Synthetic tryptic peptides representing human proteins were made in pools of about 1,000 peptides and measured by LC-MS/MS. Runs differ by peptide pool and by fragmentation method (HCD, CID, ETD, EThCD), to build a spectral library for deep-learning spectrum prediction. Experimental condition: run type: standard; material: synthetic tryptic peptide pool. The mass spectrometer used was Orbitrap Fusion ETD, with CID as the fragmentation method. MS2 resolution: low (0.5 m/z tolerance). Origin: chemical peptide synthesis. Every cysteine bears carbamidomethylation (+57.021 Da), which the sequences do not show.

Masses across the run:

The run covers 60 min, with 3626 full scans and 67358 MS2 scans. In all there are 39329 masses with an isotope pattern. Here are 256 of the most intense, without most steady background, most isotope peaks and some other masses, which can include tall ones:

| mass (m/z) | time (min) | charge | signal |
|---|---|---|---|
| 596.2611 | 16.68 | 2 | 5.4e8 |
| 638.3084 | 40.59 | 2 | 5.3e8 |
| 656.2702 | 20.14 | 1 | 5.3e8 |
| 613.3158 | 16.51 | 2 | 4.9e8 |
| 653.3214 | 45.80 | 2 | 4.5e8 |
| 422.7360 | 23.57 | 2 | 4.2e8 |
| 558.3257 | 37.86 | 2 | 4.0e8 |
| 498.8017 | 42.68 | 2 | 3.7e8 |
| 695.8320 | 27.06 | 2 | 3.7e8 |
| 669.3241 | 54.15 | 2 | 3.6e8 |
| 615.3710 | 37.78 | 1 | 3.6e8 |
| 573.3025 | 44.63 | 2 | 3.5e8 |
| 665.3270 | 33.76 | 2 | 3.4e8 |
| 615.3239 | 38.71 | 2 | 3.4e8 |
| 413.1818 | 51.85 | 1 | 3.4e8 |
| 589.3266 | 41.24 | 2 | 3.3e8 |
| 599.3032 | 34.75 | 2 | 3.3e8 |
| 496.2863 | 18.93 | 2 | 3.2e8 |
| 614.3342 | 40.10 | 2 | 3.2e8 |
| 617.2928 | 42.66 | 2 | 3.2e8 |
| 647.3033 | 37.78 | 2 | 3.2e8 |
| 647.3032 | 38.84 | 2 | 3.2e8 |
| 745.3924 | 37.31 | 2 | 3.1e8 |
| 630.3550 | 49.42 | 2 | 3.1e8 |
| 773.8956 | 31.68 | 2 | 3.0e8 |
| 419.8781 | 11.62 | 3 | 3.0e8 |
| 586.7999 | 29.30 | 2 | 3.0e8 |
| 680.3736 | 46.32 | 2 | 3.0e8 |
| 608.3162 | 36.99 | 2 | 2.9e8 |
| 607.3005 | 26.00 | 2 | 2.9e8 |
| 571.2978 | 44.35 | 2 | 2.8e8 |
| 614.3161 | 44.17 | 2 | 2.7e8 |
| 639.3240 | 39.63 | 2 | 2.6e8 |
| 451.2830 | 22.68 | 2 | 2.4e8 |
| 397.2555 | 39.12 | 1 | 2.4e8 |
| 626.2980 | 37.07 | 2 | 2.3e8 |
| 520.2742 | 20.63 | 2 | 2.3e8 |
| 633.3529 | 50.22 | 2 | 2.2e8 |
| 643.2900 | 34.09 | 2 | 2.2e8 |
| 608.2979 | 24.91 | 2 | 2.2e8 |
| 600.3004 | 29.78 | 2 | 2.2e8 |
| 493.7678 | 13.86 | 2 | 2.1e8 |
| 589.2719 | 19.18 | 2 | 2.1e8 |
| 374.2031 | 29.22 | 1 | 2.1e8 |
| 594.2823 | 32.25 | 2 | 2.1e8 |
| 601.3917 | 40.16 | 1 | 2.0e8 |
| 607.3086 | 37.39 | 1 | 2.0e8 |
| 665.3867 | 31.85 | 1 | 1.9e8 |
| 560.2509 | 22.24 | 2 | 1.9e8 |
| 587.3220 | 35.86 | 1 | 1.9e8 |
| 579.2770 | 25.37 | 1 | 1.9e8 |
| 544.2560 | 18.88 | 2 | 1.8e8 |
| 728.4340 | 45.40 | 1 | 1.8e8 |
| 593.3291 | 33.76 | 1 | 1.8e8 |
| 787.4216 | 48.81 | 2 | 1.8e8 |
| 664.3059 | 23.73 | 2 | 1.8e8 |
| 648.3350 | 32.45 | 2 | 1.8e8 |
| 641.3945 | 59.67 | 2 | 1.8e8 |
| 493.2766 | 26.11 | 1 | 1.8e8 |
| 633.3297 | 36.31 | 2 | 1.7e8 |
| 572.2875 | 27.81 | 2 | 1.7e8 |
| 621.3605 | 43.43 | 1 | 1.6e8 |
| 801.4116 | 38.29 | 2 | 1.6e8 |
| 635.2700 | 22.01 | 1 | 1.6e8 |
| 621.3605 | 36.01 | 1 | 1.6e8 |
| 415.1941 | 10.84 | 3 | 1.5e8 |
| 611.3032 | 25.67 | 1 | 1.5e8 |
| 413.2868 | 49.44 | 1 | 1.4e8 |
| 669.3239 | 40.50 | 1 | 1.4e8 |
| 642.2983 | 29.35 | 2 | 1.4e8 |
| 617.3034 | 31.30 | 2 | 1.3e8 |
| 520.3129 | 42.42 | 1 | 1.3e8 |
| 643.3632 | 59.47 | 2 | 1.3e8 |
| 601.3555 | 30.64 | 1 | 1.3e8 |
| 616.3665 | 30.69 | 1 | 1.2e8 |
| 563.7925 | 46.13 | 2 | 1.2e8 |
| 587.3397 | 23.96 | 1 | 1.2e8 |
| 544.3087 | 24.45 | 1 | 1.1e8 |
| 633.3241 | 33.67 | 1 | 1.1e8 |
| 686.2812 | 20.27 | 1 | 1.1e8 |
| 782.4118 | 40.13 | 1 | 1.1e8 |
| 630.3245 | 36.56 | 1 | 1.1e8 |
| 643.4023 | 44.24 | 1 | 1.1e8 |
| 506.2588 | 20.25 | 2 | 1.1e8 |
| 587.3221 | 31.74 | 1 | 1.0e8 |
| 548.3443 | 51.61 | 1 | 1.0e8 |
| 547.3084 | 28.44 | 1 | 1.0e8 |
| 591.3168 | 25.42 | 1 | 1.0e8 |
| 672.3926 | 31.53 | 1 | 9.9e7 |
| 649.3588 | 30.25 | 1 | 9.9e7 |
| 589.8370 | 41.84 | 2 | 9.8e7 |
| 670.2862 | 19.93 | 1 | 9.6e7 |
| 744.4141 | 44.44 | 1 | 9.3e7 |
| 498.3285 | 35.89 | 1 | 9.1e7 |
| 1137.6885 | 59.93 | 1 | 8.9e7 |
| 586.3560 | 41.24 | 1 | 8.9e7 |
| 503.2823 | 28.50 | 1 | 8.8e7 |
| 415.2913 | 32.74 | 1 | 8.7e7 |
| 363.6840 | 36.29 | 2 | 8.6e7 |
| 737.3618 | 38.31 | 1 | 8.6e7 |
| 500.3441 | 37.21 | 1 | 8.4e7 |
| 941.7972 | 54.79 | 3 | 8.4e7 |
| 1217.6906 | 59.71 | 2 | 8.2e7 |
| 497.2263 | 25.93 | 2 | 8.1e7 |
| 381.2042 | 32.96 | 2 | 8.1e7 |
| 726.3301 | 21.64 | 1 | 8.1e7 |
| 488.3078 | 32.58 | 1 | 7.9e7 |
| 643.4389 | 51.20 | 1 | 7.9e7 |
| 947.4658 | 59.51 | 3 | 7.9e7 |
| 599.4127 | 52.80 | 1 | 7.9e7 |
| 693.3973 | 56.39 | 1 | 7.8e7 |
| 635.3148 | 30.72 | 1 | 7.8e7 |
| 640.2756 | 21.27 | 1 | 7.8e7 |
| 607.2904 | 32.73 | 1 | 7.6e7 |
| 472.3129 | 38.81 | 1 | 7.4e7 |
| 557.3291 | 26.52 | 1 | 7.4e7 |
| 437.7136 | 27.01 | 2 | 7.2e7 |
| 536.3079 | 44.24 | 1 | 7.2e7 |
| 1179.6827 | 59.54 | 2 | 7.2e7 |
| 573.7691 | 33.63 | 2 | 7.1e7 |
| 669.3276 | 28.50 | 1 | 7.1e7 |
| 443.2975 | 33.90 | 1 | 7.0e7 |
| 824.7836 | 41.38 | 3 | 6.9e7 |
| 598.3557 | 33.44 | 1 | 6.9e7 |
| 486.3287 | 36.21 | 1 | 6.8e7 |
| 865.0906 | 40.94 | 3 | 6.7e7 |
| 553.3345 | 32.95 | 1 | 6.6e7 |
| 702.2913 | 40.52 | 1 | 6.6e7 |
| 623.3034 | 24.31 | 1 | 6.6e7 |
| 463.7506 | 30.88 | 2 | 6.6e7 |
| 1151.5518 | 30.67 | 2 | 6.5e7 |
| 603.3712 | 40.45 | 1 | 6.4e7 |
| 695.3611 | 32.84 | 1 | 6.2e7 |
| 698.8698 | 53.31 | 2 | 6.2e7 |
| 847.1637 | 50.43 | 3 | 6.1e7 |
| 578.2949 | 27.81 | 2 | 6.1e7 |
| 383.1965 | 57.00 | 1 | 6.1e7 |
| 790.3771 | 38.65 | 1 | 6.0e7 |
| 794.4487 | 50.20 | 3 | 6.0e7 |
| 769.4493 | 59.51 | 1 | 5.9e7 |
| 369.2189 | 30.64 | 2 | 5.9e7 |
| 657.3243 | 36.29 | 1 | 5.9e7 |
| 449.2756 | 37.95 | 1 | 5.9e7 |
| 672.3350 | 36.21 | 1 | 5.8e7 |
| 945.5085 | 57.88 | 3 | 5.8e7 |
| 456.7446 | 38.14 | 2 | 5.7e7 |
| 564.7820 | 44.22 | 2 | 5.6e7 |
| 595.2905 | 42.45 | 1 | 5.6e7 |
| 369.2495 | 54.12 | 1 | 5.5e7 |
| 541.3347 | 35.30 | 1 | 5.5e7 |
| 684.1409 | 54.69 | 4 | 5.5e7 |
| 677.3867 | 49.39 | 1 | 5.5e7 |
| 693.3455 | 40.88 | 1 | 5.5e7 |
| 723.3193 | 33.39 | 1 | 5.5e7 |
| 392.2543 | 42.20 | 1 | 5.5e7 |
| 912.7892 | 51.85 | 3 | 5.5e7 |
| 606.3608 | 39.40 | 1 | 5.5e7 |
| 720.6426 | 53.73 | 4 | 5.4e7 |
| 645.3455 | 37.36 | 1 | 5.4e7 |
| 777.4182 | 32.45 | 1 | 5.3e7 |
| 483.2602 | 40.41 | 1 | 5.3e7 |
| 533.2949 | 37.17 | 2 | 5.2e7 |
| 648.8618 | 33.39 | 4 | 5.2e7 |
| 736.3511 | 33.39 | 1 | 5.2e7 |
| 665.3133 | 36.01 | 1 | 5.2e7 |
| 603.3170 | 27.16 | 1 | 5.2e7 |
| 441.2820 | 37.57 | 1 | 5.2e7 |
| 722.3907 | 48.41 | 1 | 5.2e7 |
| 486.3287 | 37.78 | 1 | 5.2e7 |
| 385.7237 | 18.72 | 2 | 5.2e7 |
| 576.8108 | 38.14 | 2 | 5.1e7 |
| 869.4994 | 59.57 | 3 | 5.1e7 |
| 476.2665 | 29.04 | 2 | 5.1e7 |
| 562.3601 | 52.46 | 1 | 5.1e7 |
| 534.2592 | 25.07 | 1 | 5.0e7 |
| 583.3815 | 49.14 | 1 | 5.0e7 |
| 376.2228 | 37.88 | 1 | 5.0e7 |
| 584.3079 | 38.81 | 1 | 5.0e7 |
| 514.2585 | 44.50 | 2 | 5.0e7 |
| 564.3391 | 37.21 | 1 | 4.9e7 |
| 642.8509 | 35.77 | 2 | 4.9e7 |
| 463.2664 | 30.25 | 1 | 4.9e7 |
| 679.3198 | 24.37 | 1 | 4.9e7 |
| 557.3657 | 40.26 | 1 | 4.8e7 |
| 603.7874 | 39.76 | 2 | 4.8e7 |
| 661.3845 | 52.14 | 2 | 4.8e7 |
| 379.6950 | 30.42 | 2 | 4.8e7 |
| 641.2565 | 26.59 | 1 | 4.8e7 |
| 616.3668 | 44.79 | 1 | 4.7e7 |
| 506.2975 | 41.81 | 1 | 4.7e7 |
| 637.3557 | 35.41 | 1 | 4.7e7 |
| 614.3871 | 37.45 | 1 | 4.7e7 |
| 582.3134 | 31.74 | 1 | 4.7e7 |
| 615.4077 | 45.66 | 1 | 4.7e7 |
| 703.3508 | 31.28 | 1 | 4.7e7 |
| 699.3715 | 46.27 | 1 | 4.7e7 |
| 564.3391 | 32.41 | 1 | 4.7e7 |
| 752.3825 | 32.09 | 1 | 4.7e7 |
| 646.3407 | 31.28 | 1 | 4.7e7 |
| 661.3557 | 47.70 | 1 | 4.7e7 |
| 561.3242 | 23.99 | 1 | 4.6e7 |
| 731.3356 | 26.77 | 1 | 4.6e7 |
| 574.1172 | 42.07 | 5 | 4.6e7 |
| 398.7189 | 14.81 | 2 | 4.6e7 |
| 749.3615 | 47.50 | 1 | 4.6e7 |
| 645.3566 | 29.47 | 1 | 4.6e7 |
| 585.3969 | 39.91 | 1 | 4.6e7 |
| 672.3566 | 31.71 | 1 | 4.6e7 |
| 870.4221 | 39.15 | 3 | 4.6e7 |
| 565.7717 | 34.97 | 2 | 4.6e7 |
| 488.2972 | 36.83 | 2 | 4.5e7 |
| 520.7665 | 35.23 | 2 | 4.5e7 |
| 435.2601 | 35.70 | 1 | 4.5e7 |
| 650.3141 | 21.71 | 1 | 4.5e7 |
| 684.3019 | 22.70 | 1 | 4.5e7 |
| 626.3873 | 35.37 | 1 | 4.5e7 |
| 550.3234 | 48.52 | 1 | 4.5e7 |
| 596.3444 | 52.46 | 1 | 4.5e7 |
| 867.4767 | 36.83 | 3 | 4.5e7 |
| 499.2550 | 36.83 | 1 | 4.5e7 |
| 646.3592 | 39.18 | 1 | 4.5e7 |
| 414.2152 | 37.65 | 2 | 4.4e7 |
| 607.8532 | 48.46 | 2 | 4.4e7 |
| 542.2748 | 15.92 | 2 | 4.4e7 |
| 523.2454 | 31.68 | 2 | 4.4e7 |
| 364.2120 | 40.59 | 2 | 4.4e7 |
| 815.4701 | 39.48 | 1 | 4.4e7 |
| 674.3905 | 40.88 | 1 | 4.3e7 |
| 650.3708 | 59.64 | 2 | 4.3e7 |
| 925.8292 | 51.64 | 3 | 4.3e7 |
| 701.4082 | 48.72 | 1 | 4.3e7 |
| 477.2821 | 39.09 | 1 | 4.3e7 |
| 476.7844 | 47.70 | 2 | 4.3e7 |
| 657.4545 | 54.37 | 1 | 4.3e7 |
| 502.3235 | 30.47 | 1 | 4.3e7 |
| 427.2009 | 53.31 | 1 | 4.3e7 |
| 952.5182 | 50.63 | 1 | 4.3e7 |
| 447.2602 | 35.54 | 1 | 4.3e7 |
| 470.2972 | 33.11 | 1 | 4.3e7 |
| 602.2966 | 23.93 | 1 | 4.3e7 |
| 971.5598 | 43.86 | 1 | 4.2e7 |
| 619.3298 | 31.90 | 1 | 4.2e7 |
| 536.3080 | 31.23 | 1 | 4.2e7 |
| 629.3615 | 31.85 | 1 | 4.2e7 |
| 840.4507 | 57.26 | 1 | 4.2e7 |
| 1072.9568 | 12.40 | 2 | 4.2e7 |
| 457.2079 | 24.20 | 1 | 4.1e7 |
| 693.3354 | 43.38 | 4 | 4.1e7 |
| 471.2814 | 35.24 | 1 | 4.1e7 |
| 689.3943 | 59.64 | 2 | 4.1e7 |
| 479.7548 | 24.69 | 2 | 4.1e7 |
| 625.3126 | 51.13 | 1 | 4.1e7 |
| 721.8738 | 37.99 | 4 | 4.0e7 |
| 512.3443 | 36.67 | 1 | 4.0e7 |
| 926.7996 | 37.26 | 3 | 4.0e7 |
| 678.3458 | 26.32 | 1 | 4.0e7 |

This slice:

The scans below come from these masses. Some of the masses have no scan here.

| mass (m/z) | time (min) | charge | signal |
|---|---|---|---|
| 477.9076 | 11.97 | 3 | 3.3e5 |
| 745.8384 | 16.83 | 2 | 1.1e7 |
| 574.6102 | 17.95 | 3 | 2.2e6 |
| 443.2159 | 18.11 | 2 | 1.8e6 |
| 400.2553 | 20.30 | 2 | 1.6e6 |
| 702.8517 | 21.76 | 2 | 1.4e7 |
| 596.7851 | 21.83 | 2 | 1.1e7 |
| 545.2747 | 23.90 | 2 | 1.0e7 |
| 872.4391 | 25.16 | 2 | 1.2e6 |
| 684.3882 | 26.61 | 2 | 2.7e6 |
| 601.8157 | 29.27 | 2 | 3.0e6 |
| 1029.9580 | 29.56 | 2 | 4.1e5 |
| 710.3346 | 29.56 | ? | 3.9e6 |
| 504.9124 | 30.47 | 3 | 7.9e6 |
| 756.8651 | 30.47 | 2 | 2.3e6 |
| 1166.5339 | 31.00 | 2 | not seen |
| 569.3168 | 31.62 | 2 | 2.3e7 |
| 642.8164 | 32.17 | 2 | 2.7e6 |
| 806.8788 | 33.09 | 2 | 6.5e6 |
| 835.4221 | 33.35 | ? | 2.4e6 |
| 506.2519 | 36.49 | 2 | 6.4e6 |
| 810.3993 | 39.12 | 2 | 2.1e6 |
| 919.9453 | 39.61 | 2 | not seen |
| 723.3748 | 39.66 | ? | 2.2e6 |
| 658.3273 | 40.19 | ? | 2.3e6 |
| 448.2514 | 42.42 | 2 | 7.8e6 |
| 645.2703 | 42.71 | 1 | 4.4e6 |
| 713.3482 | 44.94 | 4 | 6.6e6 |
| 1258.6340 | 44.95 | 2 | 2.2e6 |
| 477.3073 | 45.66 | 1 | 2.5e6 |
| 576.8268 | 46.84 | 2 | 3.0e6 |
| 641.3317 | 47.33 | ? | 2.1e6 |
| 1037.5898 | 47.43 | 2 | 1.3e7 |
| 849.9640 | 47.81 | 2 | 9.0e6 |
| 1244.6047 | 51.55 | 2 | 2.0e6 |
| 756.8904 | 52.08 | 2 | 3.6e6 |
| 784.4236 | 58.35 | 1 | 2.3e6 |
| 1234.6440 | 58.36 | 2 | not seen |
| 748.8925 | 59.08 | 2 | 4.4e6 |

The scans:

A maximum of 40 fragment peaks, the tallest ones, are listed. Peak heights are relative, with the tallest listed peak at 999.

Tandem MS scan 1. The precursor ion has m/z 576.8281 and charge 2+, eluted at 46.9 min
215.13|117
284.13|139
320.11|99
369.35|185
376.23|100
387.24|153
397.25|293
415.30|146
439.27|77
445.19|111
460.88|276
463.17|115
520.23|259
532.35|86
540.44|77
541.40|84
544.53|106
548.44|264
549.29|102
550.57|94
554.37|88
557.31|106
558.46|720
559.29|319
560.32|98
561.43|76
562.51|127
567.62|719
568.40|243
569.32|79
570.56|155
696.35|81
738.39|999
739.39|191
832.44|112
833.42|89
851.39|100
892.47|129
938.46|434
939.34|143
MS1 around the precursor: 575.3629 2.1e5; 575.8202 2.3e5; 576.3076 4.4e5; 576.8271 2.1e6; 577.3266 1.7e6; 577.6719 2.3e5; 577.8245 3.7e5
Annotated peaks:
439.27,y4
738.39,y7 +PAM
938.46,y9 +SL
520.23,y10++ +T
215.13,b2 +IT
415.30,b4 +SL
284.13,b3-H2O
397.25,b4-H2O
696.35,b7-H2O
387.24,a4
851.39,b8 or y8
567.62,precursor-H2O++
739.39,y7 isotope
939.34,y9 isotope
Match: ITSLPAMHLGL, probability 99%

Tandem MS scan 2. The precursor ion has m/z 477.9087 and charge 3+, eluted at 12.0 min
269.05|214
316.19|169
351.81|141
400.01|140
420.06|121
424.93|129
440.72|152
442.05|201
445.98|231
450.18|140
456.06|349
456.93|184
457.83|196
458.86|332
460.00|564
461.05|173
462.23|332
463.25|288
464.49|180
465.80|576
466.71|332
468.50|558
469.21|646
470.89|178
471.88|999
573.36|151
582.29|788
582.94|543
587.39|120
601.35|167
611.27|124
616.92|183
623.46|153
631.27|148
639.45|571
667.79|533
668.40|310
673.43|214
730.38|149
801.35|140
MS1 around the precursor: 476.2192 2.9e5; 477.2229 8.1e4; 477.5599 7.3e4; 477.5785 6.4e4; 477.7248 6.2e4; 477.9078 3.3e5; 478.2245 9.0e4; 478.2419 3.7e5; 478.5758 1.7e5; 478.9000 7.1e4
Annotated peaks:
601.35,y5
730.38,y6 +E
801.35,y7 +A
582.29,y11++
639.45,y12++ +N
667.79,y13++ +G
269.05,b3 +PGN
631.27,b7
316.19,b7++
351.81,b8++ +A
Match: PGNPAGHAEQVQAR, probability 90%

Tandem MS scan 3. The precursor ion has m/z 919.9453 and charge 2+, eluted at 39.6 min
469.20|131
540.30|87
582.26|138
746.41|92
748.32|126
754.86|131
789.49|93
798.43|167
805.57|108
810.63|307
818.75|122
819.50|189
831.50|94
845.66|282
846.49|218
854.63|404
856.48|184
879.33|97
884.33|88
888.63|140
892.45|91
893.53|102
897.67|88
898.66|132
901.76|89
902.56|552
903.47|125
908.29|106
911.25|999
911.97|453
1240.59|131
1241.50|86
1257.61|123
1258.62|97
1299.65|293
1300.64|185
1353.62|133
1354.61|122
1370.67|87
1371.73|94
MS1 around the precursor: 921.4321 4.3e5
Annotated peaks:
582.26,y5
798.43,y7 +TD
1353.62,y12
1257.61,b11
1370.67,b12 +I
854.63,b15++ +HEA
893.53,y8-H2O
540.30,b5-NH3
1240.59,b11-NH3
469.20,y4 or b4-NH3
1241.50,b11-NH3 isotope
1258.62,b11 isotope
1354.61,y12 isotope
Match: QDLEAAYHITDIHEAL, probability 99%

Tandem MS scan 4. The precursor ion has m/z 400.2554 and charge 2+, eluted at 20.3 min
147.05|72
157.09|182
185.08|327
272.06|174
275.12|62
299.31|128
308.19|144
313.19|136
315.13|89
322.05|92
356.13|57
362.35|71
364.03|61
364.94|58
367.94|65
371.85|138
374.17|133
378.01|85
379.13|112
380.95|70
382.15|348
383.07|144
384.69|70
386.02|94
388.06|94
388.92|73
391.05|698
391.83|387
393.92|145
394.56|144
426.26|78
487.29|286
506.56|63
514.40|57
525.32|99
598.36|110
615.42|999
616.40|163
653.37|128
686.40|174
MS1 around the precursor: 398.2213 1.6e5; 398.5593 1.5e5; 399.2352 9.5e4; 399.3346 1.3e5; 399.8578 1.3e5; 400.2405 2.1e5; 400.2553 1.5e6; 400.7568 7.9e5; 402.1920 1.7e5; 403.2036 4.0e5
Annotated peaks:
147.05,y1 +K
275.12,y2 +Q
374.17,y3 +V
487.29,y4 +L
615.42,y5 +Q
308.19,y5++
686.40,y6 +A
185.08,b2 +LA
313.19,b3 +Q
426.26,b4 +L
525.32,b5 +V
653.37,b6 +Q
356.13,y3-H2O
598.36,y5-NH3
157.09,a2
391.05,precursor-H2O++
616.40,y5 isotope
Match: LAQLVQK, probability 95%

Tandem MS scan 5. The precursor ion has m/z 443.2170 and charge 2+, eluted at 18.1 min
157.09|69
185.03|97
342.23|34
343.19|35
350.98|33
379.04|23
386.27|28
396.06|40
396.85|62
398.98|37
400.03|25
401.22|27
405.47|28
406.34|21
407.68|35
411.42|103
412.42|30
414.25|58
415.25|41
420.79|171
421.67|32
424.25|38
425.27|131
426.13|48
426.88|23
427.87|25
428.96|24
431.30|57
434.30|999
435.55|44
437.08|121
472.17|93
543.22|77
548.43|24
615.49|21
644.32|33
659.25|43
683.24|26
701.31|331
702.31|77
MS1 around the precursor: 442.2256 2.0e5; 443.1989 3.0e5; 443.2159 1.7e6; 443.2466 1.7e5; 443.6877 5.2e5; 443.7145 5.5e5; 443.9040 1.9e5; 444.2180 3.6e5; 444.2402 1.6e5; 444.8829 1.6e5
Annotated peaks:
401.22,y3 +HNM
472.17,y4 +A
543.22,y5 +A
644.32,y6 +T
701.31,y7 +G
407.68,y8++ +L
185.03,b2 +AL
343.19,b4 +GT
414.25,b5 +A
683.24,y7-H2O
157.09,a2
386.27,a5
434.30,precursor-H2O++
702.31,y7 isotope
Match: ALGTAAHNM, probability 99%

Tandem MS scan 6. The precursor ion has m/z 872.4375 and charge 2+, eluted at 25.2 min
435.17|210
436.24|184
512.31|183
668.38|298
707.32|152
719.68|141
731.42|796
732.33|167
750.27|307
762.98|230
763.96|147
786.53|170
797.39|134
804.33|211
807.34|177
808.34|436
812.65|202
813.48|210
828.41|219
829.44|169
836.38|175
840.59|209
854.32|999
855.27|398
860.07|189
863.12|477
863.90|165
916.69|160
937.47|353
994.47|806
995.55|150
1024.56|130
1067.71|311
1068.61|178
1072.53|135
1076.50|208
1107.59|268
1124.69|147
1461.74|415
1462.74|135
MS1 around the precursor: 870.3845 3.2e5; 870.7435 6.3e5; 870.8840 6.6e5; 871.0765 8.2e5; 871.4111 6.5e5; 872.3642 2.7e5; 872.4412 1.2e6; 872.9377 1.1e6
Annotated peaks:
512.31,y6
668.38,y8 +GV
937.47,y11 +PGD
994.47,y12 +G
1107.59,y13 +L
1461.74,y16 +PQE
731.42,y16++
750.27,b7
807.34,b8 +G
1076.50,b11 +PGD
786.53,y17-H2O++
863.12,precursor-H2O++
995.55,y12 isotope
1462.74,y16 isotope
Match: GPQPQELGPGDGVGGPPGK, probability 90%

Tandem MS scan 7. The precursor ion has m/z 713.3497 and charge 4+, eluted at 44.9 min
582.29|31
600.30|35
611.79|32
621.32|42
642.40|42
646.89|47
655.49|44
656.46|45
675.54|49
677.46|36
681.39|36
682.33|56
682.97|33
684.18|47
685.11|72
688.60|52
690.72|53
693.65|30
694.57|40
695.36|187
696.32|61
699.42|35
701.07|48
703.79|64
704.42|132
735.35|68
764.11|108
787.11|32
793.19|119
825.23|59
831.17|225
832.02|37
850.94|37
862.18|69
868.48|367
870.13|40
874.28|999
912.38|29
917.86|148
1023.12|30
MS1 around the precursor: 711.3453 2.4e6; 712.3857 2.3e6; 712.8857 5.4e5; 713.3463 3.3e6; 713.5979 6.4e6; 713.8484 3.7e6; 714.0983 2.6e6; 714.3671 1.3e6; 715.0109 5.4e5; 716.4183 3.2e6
Annotated peaks:
621.32,y5
764.11,y20+++
831.17,y22+++ +NS
874.28,y23+++ +E
917.86,y24+++ +M
793.19,y21+++ or b21+++
Match: VMENSSGTPDILTRHFTIDDFEIGR, probability 85%; or anything else, probability 15%

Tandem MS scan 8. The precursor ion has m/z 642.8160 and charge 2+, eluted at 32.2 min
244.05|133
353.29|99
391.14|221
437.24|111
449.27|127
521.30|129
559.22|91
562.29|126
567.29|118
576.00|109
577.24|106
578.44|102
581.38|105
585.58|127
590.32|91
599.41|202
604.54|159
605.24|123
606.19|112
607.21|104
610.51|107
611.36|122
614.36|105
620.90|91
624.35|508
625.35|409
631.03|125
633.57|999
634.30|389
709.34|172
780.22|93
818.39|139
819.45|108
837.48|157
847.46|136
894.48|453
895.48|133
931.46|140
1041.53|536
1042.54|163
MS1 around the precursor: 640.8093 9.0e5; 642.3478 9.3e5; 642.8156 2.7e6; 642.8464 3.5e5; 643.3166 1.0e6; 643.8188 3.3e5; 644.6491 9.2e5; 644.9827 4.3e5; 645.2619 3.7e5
Annotated peaks:
449.27,y4
562.29,y5 +I
709.34,y6 +F
837.48,y8 +GA
894.48,y9 +G
1041.53,y10 +F
521.30,y10++
244.05,b2 +NE
391.14,b3 +F
559.22,b6-NH3
818.39,b8-H2O
633.57,precursor-H2O++
895.48,y9 isotope
1042.54,y10 isotope
Match: NEFGGAFIQSSK, probability 99%

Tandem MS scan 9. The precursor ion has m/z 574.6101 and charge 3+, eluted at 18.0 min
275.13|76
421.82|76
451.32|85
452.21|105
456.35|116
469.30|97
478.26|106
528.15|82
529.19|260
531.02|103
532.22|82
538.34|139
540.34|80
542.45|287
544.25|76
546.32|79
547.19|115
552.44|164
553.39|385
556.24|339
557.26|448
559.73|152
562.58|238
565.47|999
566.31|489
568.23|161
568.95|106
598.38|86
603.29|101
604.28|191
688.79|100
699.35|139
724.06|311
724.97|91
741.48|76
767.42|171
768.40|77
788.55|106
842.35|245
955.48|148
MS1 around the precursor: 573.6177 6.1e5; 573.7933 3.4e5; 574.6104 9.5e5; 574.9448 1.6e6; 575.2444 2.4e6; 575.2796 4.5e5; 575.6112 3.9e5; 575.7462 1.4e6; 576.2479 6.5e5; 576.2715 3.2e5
Annotated peaks:
275.13,y2 +QK
469.30,y4 +GH
598.38,y5 +E
842.35,y7 +DE
421.82,y7++
955.48,y8 +L
478.26,y8++
559.73,y9++ +Y
724.06,y12++ +TNI
604.28,b5
767.42,b6 +Y
451.32,y4-H2O
452.21,y4-NH3
568.95,precursor-H2O+++
768.40,b6 isotope
Match: M[Oxidation]KTNIYLDEEGHQK, probability 99%

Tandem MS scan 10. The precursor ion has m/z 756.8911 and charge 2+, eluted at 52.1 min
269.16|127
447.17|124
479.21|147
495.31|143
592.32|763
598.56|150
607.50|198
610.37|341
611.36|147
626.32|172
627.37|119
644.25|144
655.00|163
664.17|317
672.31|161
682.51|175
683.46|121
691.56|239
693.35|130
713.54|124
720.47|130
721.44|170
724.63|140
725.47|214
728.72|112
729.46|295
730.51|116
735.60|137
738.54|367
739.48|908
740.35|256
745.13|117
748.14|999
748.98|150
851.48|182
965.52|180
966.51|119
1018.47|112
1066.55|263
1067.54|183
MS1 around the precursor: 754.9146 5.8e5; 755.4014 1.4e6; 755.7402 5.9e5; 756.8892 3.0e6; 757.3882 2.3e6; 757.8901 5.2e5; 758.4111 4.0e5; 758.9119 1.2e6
Annotated peaks:
269.16,y2 +HL
495.31,y4 +II
610.37,y5 +D
738.54,y6 +Q
851.48,y7 +L
965.52,y8 +N
1066.55,y9 +T
607.50,y10++ +M[Oxidation]
664.17,y11++ +I
447.17,b4
1018.47,b9
592.32,y5-H2O
644.25,b6-H2O
721.44,y12++ or y6-NH3
748.14,precursor-H2O++
611.36,y5 isotope
966.51,y8 isotope
1067.54,y9 isotope
Match: ADIM[Oxidation]TNLQDIIHL, probability 99%

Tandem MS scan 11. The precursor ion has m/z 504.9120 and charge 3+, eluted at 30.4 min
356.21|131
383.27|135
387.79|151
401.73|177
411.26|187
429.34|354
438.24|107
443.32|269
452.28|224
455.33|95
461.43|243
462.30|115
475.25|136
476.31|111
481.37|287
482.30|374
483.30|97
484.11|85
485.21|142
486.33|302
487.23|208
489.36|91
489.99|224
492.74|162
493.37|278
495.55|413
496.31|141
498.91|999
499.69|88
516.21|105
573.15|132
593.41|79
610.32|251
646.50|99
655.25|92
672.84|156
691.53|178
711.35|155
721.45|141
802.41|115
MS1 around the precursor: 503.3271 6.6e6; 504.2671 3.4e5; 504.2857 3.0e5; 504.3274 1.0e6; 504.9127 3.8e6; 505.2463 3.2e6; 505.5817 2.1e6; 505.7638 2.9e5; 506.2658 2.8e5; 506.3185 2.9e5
Annotated peaks:
383.27,y3 +HNL
482.30,y4 +V
610.32,y5 +Q
711.35,y6 +T
356.21,y6++
672.84,y11++
721.45,y12++ +P
655.25,b6
802.41,b7 +F
401.73,b7++
452.28,b8++ +T
516.21,b9++ +Q
691.53,b12++ +VHN
593.41,y5-NH3
498.91,precursor-H2O+++
483.30,y4 isotope
Match: APGHYEFTQVHNL, probability 99%

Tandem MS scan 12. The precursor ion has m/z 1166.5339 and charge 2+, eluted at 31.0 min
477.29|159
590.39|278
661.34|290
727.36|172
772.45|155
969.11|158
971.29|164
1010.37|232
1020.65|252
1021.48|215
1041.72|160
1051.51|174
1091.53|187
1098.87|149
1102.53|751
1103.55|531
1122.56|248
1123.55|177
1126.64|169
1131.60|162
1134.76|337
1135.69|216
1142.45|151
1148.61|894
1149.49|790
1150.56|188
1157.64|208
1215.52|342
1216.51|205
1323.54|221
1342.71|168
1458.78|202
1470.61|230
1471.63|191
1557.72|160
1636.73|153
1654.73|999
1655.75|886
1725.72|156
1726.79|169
Annotated peaks:
772.45,y7
1215.52,y12
1470.61,y15 +PSA
1557.72,y16 +S
1654.73,y17 +P
1725.72,y18 +A
1102.53,y23++
1636.73,y17-H2O
477.29,b5-NH3
590.39,b6-NH3
661.34,b7-NH3
1157.64,precursor-H2O++
1216.51,y12 isotope
1655.75,y17 isotope
1726.79,y18 isotope
Match: QGPNPLAPSPSAPSTSAGLGDCNH, probability 90%

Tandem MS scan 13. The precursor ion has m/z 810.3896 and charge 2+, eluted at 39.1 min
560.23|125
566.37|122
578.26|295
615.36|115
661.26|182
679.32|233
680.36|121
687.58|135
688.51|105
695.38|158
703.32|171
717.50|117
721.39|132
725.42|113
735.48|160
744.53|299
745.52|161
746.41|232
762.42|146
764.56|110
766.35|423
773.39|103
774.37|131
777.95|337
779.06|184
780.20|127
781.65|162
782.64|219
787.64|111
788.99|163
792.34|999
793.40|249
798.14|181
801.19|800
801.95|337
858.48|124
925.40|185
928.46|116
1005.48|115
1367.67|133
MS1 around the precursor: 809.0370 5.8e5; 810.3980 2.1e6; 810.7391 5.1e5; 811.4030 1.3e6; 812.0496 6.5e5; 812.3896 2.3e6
Annotated peaks:
615.36,y5
762.42,y6 +F
925.40,y7 +Y
703.32,y11++
695.38,b6
858.48,b7 +Y
1005.48,b8 +F
1367.67,b11 +TFN
801.19,precursor-H2O++
Match: LTTEHLYFTFNPH, probability 75%; or anything else, probability 25%

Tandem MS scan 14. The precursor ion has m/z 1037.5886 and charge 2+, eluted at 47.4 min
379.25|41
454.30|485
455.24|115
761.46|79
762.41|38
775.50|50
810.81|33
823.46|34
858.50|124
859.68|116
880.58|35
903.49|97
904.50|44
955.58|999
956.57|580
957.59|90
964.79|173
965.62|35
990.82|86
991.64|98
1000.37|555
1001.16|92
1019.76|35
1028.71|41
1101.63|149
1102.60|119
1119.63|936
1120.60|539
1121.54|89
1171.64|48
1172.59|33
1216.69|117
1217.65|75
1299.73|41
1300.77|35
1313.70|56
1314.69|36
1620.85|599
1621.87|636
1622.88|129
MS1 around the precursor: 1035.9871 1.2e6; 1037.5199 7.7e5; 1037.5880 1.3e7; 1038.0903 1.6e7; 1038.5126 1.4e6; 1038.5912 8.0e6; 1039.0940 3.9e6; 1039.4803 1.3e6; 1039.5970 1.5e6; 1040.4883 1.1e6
Annotated peaks:
454.30,y5
761.46,y8 +PPL
858.50,y9 +P
955.58,y10 +P
1171.64,y12 +SE
1299.73,y14 +GA
775.50,b7
903.49,b9 +GA
1119.63,b11 +SE
1216.69,b12 +P
1313.70,b13 +P
1620.85,b16 +PPL
964.79,b19++ +PPL
1000.37,b20++ +A
1101.63,b11-H2O
1028.71,precursor-H2O++
455.24,y5 isotope
762.41,y8 isotope
904.50,b9 isotope
956.57,y10 isotope
1120.60,b11 isotope
1172.59,y12 isotope
1217.65,b12 isotope
1300.77,y14 isotope
1314.69,b13 isotope
1621.87,b16 isotope
Match: ILIHGLQGASEPPPPLPPLAG, probability 99%

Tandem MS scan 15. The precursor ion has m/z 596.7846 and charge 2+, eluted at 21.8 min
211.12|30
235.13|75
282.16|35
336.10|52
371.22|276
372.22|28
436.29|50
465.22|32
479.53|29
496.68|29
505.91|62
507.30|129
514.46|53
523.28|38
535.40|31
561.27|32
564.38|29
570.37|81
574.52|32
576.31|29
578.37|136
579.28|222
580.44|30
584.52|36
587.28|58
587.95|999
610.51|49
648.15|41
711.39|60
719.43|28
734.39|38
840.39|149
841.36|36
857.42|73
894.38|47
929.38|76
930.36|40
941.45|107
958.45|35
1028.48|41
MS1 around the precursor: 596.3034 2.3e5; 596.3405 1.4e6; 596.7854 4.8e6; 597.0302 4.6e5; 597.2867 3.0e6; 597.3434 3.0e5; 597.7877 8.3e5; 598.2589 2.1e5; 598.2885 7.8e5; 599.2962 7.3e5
Annotated peaks:
235.13,y2 +SE
336.10,y3 +T
465.22,y4 +E
578.37,y5 +L
734.39,y6 +R
894.38,y7 +C
857.42,b7
958.45,b8 +T
282.16,b3-NH3
711.39,b6-NH3
840.39,b7-NH3
941.45,b8-NH3
1028.48,b9-NH3
587.28,a5
587.95,precursor-H2O++
841.36,b7-NH3 isotope
Match: QGICRLETSE, probability 99%

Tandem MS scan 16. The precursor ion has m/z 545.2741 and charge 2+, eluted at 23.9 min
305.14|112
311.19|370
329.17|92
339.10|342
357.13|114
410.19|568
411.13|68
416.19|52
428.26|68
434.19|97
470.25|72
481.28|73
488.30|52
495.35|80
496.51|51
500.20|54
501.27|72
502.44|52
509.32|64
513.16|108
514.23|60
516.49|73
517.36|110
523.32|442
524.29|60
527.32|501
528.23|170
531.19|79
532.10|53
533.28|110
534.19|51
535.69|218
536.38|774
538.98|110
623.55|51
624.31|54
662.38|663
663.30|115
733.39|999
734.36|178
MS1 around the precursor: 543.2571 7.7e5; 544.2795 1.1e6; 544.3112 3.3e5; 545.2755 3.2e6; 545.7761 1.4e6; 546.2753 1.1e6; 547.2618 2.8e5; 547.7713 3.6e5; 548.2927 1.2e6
Annotated peaks:
305.14,y3 +TGK
434.19,y4 +E
662.38,y6 +LD
733.39,y7 +A
357.13,b4
428.26,b5 +A
416.19,y4-H2O
531.19,y5-H2O
339.10,b4-H2O
410.19,b5-H2O
329.17,a4
536.38,precursor-H2O++
411.13,b5-H2O isotope
663.30,y6 isotope
734.36,y7 isotope
Match: EGGIALDETGK, probability 90%

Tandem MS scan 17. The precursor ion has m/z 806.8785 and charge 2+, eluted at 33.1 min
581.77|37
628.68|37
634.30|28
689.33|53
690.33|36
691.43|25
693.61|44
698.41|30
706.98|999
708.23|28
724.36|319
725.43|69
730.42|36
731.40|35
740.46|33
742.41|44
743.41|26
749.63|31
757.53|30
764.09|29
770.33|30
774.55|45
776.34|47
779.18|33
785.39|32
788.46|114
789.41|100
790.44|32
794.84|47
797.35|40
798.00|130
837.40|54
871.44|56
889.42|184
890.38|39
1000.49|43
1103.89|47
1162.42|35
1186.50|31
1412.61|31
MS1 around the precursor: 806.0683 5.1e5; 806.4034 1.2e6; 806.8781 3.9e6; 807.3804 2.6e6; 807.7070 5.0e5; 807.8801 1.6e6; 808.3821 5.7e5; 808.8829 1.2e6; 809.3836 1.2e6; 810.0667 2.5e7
Annotated peaks:
724.36,y6
837.40,y7 +I
1000.49,y8 +Y
1186.50,y10 +GE
1412.61,y12 +PE
706.98,y12++
757.53,y13++ +T
776.34,b7
889.42,b8 +I
871.44,b8-H2O
798.00,precursor-H2O++
725.43,y6 isotope
890.38,b8 isotope
Match: VTPEGEYIPLDHQD, probability 99%

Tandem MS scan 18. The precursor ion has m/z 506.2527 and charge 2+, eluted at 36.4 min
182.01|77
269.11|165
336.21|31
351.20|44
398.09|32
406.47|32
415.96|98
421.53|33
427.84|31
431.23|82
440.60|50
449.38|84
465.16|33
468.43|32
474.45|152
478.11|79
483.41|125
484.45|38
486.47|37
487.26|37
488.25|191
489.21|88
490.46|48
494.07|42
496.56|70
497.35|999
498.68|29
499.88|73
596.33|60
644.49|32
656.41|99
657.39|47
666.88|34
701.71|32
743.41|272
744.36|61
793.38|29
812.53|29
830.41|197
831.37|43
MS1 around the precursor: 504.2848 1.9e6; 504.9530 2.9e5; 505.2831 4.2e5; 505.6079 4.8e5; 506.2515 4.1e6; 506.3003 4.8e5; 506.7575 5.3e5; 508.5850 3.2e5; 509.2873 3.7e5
Annotated peaks:
182.01,y1 +Y
269.11,y2 +S
336.21,b3 +VVH
449.38,b4 +L
596.33,b5 +F
743.41,b6 +M[Oxidation]
830.41,b7 +S
398.09,y3-H2O
431.23,b4-H2O
812.53,b7-H2O
415.96,b7++ or y3
497.35,precursor-H2O++
744.36,b6 isotope
831.37,b7 isotope
Match: VVHLFM[Oxidation]SY, probability 99%

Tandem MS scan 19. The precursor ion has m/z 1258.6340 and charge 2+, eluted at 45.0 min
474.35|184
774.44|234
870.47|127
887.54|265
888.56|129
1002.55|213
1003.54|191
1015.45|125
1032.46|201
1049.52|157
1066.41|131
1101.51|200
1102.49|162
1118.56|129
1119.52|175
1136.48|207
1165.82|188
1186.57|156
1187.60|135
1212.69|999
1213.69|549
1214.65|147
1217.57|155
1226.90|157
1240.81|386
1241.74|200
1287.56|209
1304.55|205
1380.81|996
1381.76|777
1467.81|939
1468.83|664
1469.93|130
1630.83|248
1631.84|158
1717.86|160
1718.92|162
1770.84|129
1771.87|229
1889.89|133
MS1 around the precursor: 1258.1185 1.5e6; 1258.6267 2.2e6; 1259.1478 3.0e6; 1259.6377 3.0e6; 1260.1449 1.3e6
Annotated peaks:
474.35,y4
774.44,y7 +SNV
887.54,y8 +L
1002.55,y9 +D
1212.69,y11 +PL
1380.81,y13 +PA
1467.81,y14 +S
1630.83,y15 +Y
1717.86,y16 +S
1101.51,y21++
1165.82,y22++ +Q
1049.52,b10
1136.48,b11 +S
1304.55,b13 +PA
870.47,y8-NH3
1032.46,b10-NH3
1118.56,b11-H2O
1119.52,b11-NH3
1287.56,b13-NH3
888.56,y8 isotope
1213.69,y11 isotope
1381.76,y13 isotope
1468.83,y14 isotope
1631.84,y15 isotope
1718.92,y16 isotope
Match: VSQANQGNSYSPAPLDLSNVVLSR, probability 90%

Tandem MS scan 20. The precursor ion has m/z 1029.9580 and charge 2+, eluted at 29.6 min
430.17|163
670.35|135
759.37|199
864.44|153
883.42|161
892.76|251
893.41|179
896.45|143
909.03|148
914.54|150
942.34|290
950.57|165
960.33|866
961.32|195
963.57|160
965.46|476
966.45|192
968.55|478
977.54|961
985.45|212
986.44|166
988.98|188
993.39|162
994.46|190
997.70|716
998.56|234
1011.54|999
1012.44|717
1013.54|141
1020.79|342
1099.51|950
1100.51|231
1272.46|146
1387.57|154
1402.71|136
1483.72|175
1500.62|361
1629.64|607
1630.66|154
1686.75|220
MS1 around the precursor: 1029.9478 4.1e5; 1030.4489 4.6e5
Annotated peaks:
430.17,y5
1099.51,y11
1402.71,y14 +SSE
960.33,b9
1272.46,b12 +PSQ
1387.57,b13 +D
1500.62,b14 +I
1629.64,b15 +E
1686.75,b16 +G
977.54,b19++ +PGL
985.45,y10-NH3
942.34,b9-H2O
1020.79,precursor-H2O++
961.32,b9 isotope
986.44,y10-NH3 isotope
1100.51,y11 isotope
1630.66,b15 isotope
Match: GHM[Oxidation]DLSSSEPSQDIEGPGLS, probability 90%

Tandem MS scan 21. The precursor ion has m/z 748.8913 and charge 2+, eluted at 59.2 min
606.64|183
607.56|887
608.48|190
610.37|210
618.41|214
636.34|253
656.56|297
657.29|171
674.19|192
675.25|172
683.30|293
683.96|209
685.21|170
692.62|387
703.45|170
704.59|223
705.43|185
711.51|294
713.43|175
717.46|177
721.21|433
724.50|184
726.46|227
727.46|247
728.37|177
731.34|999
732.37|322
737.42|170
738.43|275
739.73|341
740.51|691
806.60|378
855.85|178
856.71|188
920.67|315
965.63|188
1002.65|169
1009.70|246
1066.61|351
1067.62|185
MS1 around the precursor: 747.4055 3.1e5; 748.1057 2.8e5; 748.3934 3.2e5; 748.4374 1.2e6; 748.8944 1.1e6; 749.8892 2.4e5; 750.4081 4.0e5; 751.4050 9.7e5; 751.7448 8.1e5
Relative to scan 10, this peptide measures about 16.00 Da lighter. Shared peaks include scan 10's y5, y6, y8 and y9. Shifted by that mass: scan 10's b9 to 1002.65.
Annotated peaks:
610.37,y5
738.43,y6 +Q
965.63,y8 +NL
1066.61,y9 +T
713.43,y12++ +DIM
1002.65,b9
739.73,precursor-H2O++
1067.62,y9 isotope
Match: ADIMTNLQDIIHL, probability 99%

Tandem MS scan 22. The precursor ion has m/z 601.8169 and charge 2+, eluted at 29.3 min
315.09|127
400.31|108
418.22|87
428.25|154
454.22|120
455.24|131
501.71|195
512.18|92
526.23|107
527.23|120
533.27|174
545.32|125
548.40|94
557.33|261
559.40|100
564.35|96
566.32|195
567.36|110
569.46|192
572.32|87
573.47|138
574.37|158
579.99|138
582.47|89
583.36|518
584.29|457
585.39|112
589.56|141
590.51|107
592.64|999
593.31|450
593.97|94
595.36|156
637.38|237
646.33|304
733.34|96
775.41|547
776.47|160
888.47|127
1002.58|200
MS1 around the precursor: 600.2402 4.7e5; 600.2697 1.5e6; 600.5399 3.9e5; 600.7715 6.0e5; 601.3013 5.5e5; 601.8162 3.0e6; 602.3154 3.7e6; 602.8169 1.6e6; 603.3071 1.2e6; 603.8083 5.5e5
Annotated peaks:
418.22,y4
533.27,y5 +D
646.33,y6 +L
775.41,y7 +E
888.47,y8 +L
1002.58,y9 +N
545.32,y10++ +S
315.09,b3 +LSN
428.25,b4 +L
557.33,b5 +E
400.31,a4
592.64,precursor-H2O++
776.47,y7 isotope
Match: LSNLELDAAEK, probability 99%

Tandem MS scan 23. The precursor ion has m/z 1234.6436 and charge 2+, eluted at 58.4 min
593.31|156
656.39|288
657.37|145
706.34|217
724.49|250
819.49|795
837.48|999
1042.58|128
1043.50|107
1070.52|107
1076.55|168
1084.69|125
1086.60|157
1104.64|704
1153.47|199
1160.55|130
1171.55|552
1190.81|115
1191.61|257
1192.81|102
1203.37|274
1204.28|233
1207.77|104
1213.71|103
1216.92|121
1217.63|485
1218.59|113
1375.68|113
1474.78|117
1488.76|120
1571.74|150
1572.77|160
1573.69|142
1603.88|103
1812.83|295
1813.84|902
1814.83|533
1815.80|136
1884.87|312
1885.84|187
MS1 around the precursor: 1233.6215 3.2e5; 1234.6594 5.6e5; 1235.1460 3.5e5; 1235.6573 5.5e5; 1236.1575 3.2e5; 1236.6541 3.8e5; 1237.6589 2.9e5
Annotated peaks: no assignments
Match: no confident match

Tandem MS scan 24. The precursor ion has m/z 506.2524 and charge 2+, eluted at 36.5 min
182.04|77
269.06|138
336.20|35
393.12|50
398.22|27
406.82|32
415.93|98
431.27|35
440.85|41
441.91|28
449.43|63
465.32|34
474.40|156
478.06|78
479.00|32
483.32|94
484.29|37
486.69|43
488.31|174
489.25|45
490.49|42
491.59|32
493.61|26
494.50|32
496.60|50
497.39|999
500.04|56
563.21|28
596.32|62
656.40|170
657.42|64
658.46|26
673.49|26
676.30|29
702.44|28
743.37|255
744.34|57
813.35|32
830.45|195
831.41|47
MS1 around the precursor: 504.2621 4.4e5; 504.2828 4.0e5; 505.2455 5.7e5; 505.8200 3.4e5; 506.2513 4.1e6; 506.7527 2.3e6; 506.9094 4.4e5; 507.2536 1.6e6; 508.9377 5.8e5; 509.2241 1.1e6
The same precursor as scan 18 and at about the same time. The peaks in common include that scan's b3, b5, b6, b7, y1 and y2.
Annotated peaks:
182.04,y1 +Y
269.06,y2 +S
563.21,y4 +FM[Oxidation]
676.30,y5 +L
813.35,y6 +H
336.20,b3 +VVH
596.32,b5 +LF
743.37,b6 +M[Oxidation]
830.45,b7 +S
431.27,b4-H2O
415.93,b7++ or y3
497.39,precursor-H2O++
744.34,b6 isotope
831.41,b7 isotope
Match: VVHLFM[Oxidation]SY, probability 99%

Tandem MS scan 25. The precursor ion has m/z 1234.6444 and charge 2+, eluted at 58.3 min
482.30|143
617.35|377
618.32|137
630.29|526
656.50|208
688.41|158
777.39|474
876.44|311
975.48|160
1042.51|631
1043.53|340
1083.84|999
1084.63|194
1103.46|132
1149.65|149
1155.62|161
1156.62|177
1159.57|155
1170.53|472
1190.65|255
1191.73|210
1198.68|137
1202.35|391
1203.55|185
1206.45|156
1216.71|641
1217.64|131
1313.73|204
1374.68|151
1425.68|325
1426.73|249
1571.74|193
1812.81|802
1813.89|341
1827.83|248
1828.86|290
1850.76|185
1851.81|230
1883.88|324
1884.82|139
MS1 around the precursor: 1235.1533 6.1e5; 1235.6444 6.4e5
Annotated peaks:
1374.68,y12
1812.81,y16
1883.88,y17 +A
656.50,y6 or b6
1813.89,y16 isotope
1884.82,y17 isotope
Match: MVQLIAPLEVM[Oxidation]WNEAADLKPLA, probability 30%; or anything else, probability 70%

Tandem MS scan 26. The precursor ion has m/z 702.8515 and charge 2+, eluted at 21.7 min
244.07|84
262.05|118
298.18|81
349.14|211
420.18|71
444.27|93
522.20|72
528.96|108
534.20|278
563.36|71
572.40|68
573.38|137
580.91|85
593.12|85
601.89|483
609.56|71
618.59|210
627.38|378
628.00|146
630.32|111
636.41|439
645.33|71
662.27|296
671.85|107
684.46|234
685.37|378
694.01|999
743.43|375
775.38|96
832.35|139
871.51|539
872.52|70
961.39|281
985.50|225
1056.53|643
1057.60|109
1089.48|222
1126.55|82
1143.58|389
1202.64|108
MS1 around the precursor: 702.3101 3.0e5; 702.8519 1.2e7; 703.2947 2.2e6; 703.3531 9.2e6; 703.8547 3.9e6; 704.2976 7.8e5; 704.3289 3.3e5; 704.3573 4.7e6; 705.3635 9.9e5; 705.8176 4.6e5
Annotated peaks:
262.05,y2 +QD
349.14,y3 +S
420.18,y4 +A
534.20,y5 +N
662.27,y6 +Q
775.38,y7 +L
832.35,y8 +G
961.39,y9 +E
1089.48,y10 +K
1202.64,y11 +L
601.89,y11++
444.27,b4
573.38,b5 +E
630.32,b6 +G
743.43,b7 +L
871.51,b8 +Q
985.50,b9 +N
1056.53,b10 +A
528.96,b10++
1143.58,b11 +S
572.40,b11++
636.41,b12++ +Q
244.07,y2-H2O
645.33,y6-NH3
298.18,b3-H2O
1126.55,b11-NH3
563.36,b11-H2O++
694.01,precursor-H2O++
872.52,b8 isotope
1057.60,b10 isotope
Match: TTLKEGLQNASQD, probability 99%

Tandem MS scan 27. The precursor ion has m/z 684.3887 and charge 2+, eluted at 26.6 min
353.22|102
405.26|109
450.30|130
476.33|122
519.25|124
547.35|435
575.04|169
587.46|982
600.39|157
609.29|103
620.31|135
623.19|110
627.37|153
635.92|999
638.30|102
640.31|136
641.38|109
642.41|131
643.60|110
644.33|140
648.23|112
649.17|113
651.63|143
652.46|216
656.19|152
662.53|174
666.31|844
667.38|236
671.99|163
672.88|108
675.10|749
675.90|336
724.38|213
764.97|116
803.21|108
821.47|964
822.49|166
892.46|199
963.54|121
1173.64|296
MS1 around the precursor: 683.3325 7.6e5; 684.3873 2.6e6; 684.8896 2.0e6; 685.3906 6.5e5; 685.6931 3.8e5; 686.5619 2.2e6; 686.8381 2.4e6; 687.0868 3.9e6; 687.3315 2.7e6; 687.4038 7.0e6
Annotated peaks:
627.37,y7
724.38,y8 +P
821.47,y9 +P
892.46,y10 +A
963.54,y11 +A
1173.64,y13 +PL
587.46,y13++
635.92,y14++ +P
405.26,b4
476.33,b5 +A
547.35,b6 +A
644.33,b7 +P
609.29,y7-H2O
519.25,a6
675.10,precursor-H2O++
822.49,y9 isotope
Match: PPPLAAPPPPGASAK, probability 99%

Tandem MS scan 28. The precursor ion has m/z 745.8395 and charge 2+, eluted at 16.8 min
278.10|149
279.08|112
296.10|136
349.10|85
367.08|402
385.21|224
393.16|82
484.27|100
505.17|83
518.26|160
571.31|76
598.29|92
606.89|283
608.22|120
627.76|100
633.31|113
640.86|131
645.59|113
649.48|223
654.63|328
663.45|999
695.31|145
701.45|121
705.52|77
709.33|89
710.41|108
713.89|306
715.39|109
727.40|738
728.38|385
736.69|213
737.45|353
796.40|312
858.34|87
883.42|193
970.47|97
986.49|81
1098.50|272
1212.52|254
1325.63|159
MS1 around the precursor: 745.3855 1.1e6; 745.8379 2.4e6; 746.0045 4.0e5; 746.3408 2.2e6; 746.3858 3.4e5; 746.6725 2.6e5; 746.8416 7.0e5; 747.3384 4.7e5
Annotated peaks:
393.16,y3 +NLM[Oxidation]
608.22,y5 +SQ
695.31,y6 +S
858.34,y7 +Y
986.49,y8 +Q
710.41,y12++
505.17,b5
633.31,b6 +Q
796.40,b7 +Y
883.42,b8 +S
970.47,b9 +S
1098.50,b10 +Q
1212.52,b11 +N
606.89,b11++
1325.63,b12 +L
663.45,b12++
701.45,y12-H2O++
736.69,precursor-H2O++
Match: APAQHQYSSQNLM[Oxidation], probability 99%

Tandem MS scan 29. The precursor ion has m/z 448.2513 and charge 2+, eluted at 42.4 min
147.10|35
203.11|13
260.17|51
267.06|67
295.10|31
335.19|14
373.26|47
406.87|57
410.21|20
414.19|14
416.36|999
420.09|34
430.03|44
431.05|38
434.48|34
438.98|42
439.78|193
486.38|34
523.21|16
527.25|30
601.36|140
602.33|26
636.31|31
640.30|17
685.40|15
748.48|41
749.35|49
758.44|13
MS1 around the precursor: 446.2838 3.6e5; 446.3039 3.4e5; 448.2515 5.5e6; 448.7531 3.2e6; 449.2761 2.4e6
Annotated peaks:
147.10,y1 +K
260.17,y2 +L
373.26,y3 +L
486.38,y4 +L
601.36,y5 +D
748.48,y6 +F
295.10,b2 +M[Oxidation]F
410.21,b3 +D
523.21,b4 +L
636.31,b5 +L
749.35,b6 +L
267.06,a2
602.33,y5 isotope
Match: M[Oxidation]FDLLLK, probability 99%

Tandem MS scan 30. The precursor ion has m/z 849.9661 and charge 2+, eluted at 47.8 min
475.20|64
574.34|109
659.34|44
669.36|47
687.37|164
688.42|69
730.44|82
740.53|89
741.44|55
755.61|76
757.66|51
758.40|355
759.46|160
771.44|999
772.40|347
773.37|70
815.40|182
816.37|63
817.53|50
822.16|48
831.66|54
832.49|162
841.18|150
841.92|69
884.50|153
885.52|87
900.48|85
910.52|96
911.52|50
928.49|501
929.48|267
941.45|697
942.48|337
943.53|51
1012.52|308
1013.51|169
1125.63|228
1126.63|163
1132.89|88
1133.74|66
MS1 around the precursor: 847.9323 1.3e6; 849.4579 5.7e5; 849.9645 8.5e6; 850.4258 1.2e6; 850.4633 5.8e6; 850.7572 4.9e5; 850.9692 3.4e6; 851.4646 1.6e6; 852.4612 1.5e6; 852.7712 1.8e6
Annotated peaks:
771.44,y7
884.50,y8 +L
941.45,y9 +G
1012.52,y10 +A
1125.63,y11 +L
475.20,b4
574.34,b5 +V
687.37,b6 +L
758.40,b7 +A
815.40,b8 +G
928.49,b9 +L
669.36,b6-H2O
740.53,b7-H2O
910.52,b9-H2O
659.34,a6
730.44,a7
900.48,a9
841.18,precursor-H2O++
688.42,b6 isotope
741.44,b7-H2O isotope
759.46,b7 isotope
772.40,y7 isotope
816.37,b8 isotope
885.52,y8 isotope
929.48,b9 isotope
942.48,y9 isotope
1013.51,y10 isotope
1126.63,y11 isotope
Match: PTEFVLAGLPNLNSAR, probability 90%

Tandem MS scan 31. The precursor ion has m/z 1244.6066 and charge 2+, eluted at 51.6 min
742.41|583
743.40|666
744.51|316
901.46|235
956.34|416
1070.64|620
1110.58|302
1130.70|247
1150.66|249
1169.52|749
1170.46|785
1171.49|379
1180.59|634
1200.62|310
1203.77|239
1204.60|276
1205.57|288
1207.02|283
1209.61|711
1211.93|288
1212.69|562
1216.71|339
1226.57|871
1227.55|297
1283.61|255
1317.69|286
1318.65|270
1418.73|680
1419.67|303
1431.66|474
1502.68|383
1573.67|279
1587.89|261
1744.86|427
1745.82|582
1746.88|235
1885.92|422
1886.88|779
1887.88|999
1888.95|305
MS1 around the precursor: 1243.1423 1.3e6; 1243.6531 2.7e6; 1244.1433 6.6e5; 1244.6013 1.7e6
Annotated peaks:
956.34,y8
1431.66,y13
1502.68,y14 +A
1573.67,y15 +A
Match: ALAAGISM[Oxidation]ALAASTSSLGCYALCGR, probability 60%; or anything else, probability 40%

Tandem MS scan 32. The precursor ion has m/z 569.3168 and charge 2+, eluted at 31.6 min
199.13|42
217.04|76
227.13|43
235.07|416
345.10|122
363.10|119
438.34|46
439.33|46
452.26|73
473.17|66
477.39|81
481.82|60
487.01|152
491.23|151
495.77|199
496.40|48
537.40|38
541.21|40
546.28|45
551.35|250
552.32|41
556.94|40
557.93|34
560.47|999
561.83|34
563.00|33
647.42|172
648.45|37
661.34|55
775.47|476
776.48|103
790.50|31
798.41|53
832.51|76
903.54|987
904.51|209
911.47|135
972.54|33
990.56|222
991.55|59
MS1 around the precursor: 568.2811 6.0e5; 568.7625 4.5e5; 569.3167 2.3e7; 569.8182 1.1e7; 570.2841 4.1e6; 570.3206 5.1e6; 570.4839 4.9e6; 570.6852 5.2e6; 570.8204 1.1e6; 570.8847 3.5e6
Compared with scan 14, this peptide measures about 936.54 Da lighter. Recurring here: that scan's b7 and b9. Shifted by that mass: that scan's y12 to 235.07 (y2 here), y14 to 363.10 (y4 here).
Annotated peaks:
235.07,y2 +SE
363.10,y4 +GA
491.23,y5 +Q
661.34,y7 +GL
798.41,y8 +H
911.47,y9 +I
227.13,b2 +IL
477.39,b4 +IH
647.42,b6 +GL
775.47,b7 +Q
832.51,b8 +G
903.54,b9 +A
452.26,b9++
990.56,b10 +S
495.77,b10++
217.04,y2-H2O
345.10,y4-H2O
473.17,y5-H2O
972.54,b10-H2O
199.13,a2
560.47,precursor-H2O++
648.45,b6 isotope
776.48,b7 isotope
904.51,b9 isotope
991.55,b10 isotope
Match: ILIHGLQGASE, probability 99%

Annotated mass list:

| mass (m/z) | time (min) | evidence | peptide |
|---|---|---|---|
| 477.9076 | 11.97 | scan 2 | PGNPAGHAEQVQAR |
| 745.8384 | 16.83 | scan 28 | APAQHQYSSQNLM[Oxidation] |
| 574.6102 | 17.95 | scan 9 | M[Oxidation]KTNIYLDEEGHQK |
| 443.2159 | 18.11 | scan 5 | ALGTAAHNM |
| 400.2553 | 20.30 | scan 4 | LAQLVQK |
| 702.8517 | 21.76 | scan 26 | TTLKEGLQNASQD |
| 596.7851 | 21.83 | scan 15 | QGICRLETSE |
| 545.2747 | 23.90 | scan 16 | EGGIALDETGK |
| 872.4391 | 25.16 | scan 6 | GPQPQELGPGDGVGGPPGK |
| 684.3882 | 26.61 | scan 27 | PPPLAAPPPPGASAK |
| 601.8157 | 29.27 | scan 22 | LSNLELDAAEK |
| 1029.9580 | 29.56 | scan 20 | GHM[Oxidation]DLSSSEPSQDIEGPGLS |
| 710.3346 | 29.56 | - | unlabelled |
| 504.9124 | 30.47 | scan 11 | APGHYEFTQVHNL |
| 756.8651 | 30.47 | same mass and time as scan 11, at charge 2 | APGHYEFTQVHNL |
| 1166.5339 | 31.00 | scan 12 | QGPNPLAPSPSAPSTSAGLGDCNH |
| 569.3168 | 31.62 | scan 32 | ILIHGLQGASE |
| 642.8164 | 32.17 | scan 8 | NEFGGAFIQSSK |
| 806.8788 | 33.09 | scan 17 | VTPEGEYIPLDHQD |
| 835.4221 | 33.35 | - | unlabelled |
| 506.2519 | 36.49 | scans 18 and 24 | VVHLFM[Oxidation]SY |
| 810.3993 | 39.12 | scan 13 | LTTEHLYFTFNPH (uncertain) |
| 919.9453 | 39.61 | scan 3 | QDLEAAYHITDIHEAL |
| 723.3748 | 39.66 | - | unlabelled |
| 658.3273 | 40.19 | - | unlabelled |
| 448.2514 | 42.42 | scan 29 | M[Oxidation]FDLLLK |
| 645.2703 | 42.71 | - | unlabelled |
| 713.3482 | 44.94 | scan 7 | VMENSSGTPDILTRHFTIDDFEIGR |
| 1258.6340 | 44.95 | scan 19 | VSQANQGNSYSPAPLDLSNVVLSR |
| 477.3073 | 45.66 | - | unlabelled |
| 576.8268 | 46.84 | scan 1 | ITSLPAMHLGL |
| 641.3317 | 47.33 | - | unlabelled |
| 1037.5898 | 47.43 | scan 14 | ILIHGLQGASEPPPPLPPLAG |
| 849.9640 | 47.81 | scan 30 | PTEFVLAGLPNLNSAR |
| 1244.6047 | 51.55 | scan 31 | ALAAGISM[Oxidation]ALAASTSSLGCYALCGR (uncertain) |
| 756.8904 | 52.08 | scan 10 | ADIM[Oxidation]TNLQDIIHL |
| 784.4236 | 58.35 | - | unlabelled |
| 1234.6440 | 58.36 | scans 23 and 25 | MVQLIAPLEVM[Oxidation]WNEAADLKPLA (only a guess) |
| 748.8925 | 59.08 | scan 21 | ADIMTNLQDIIHL |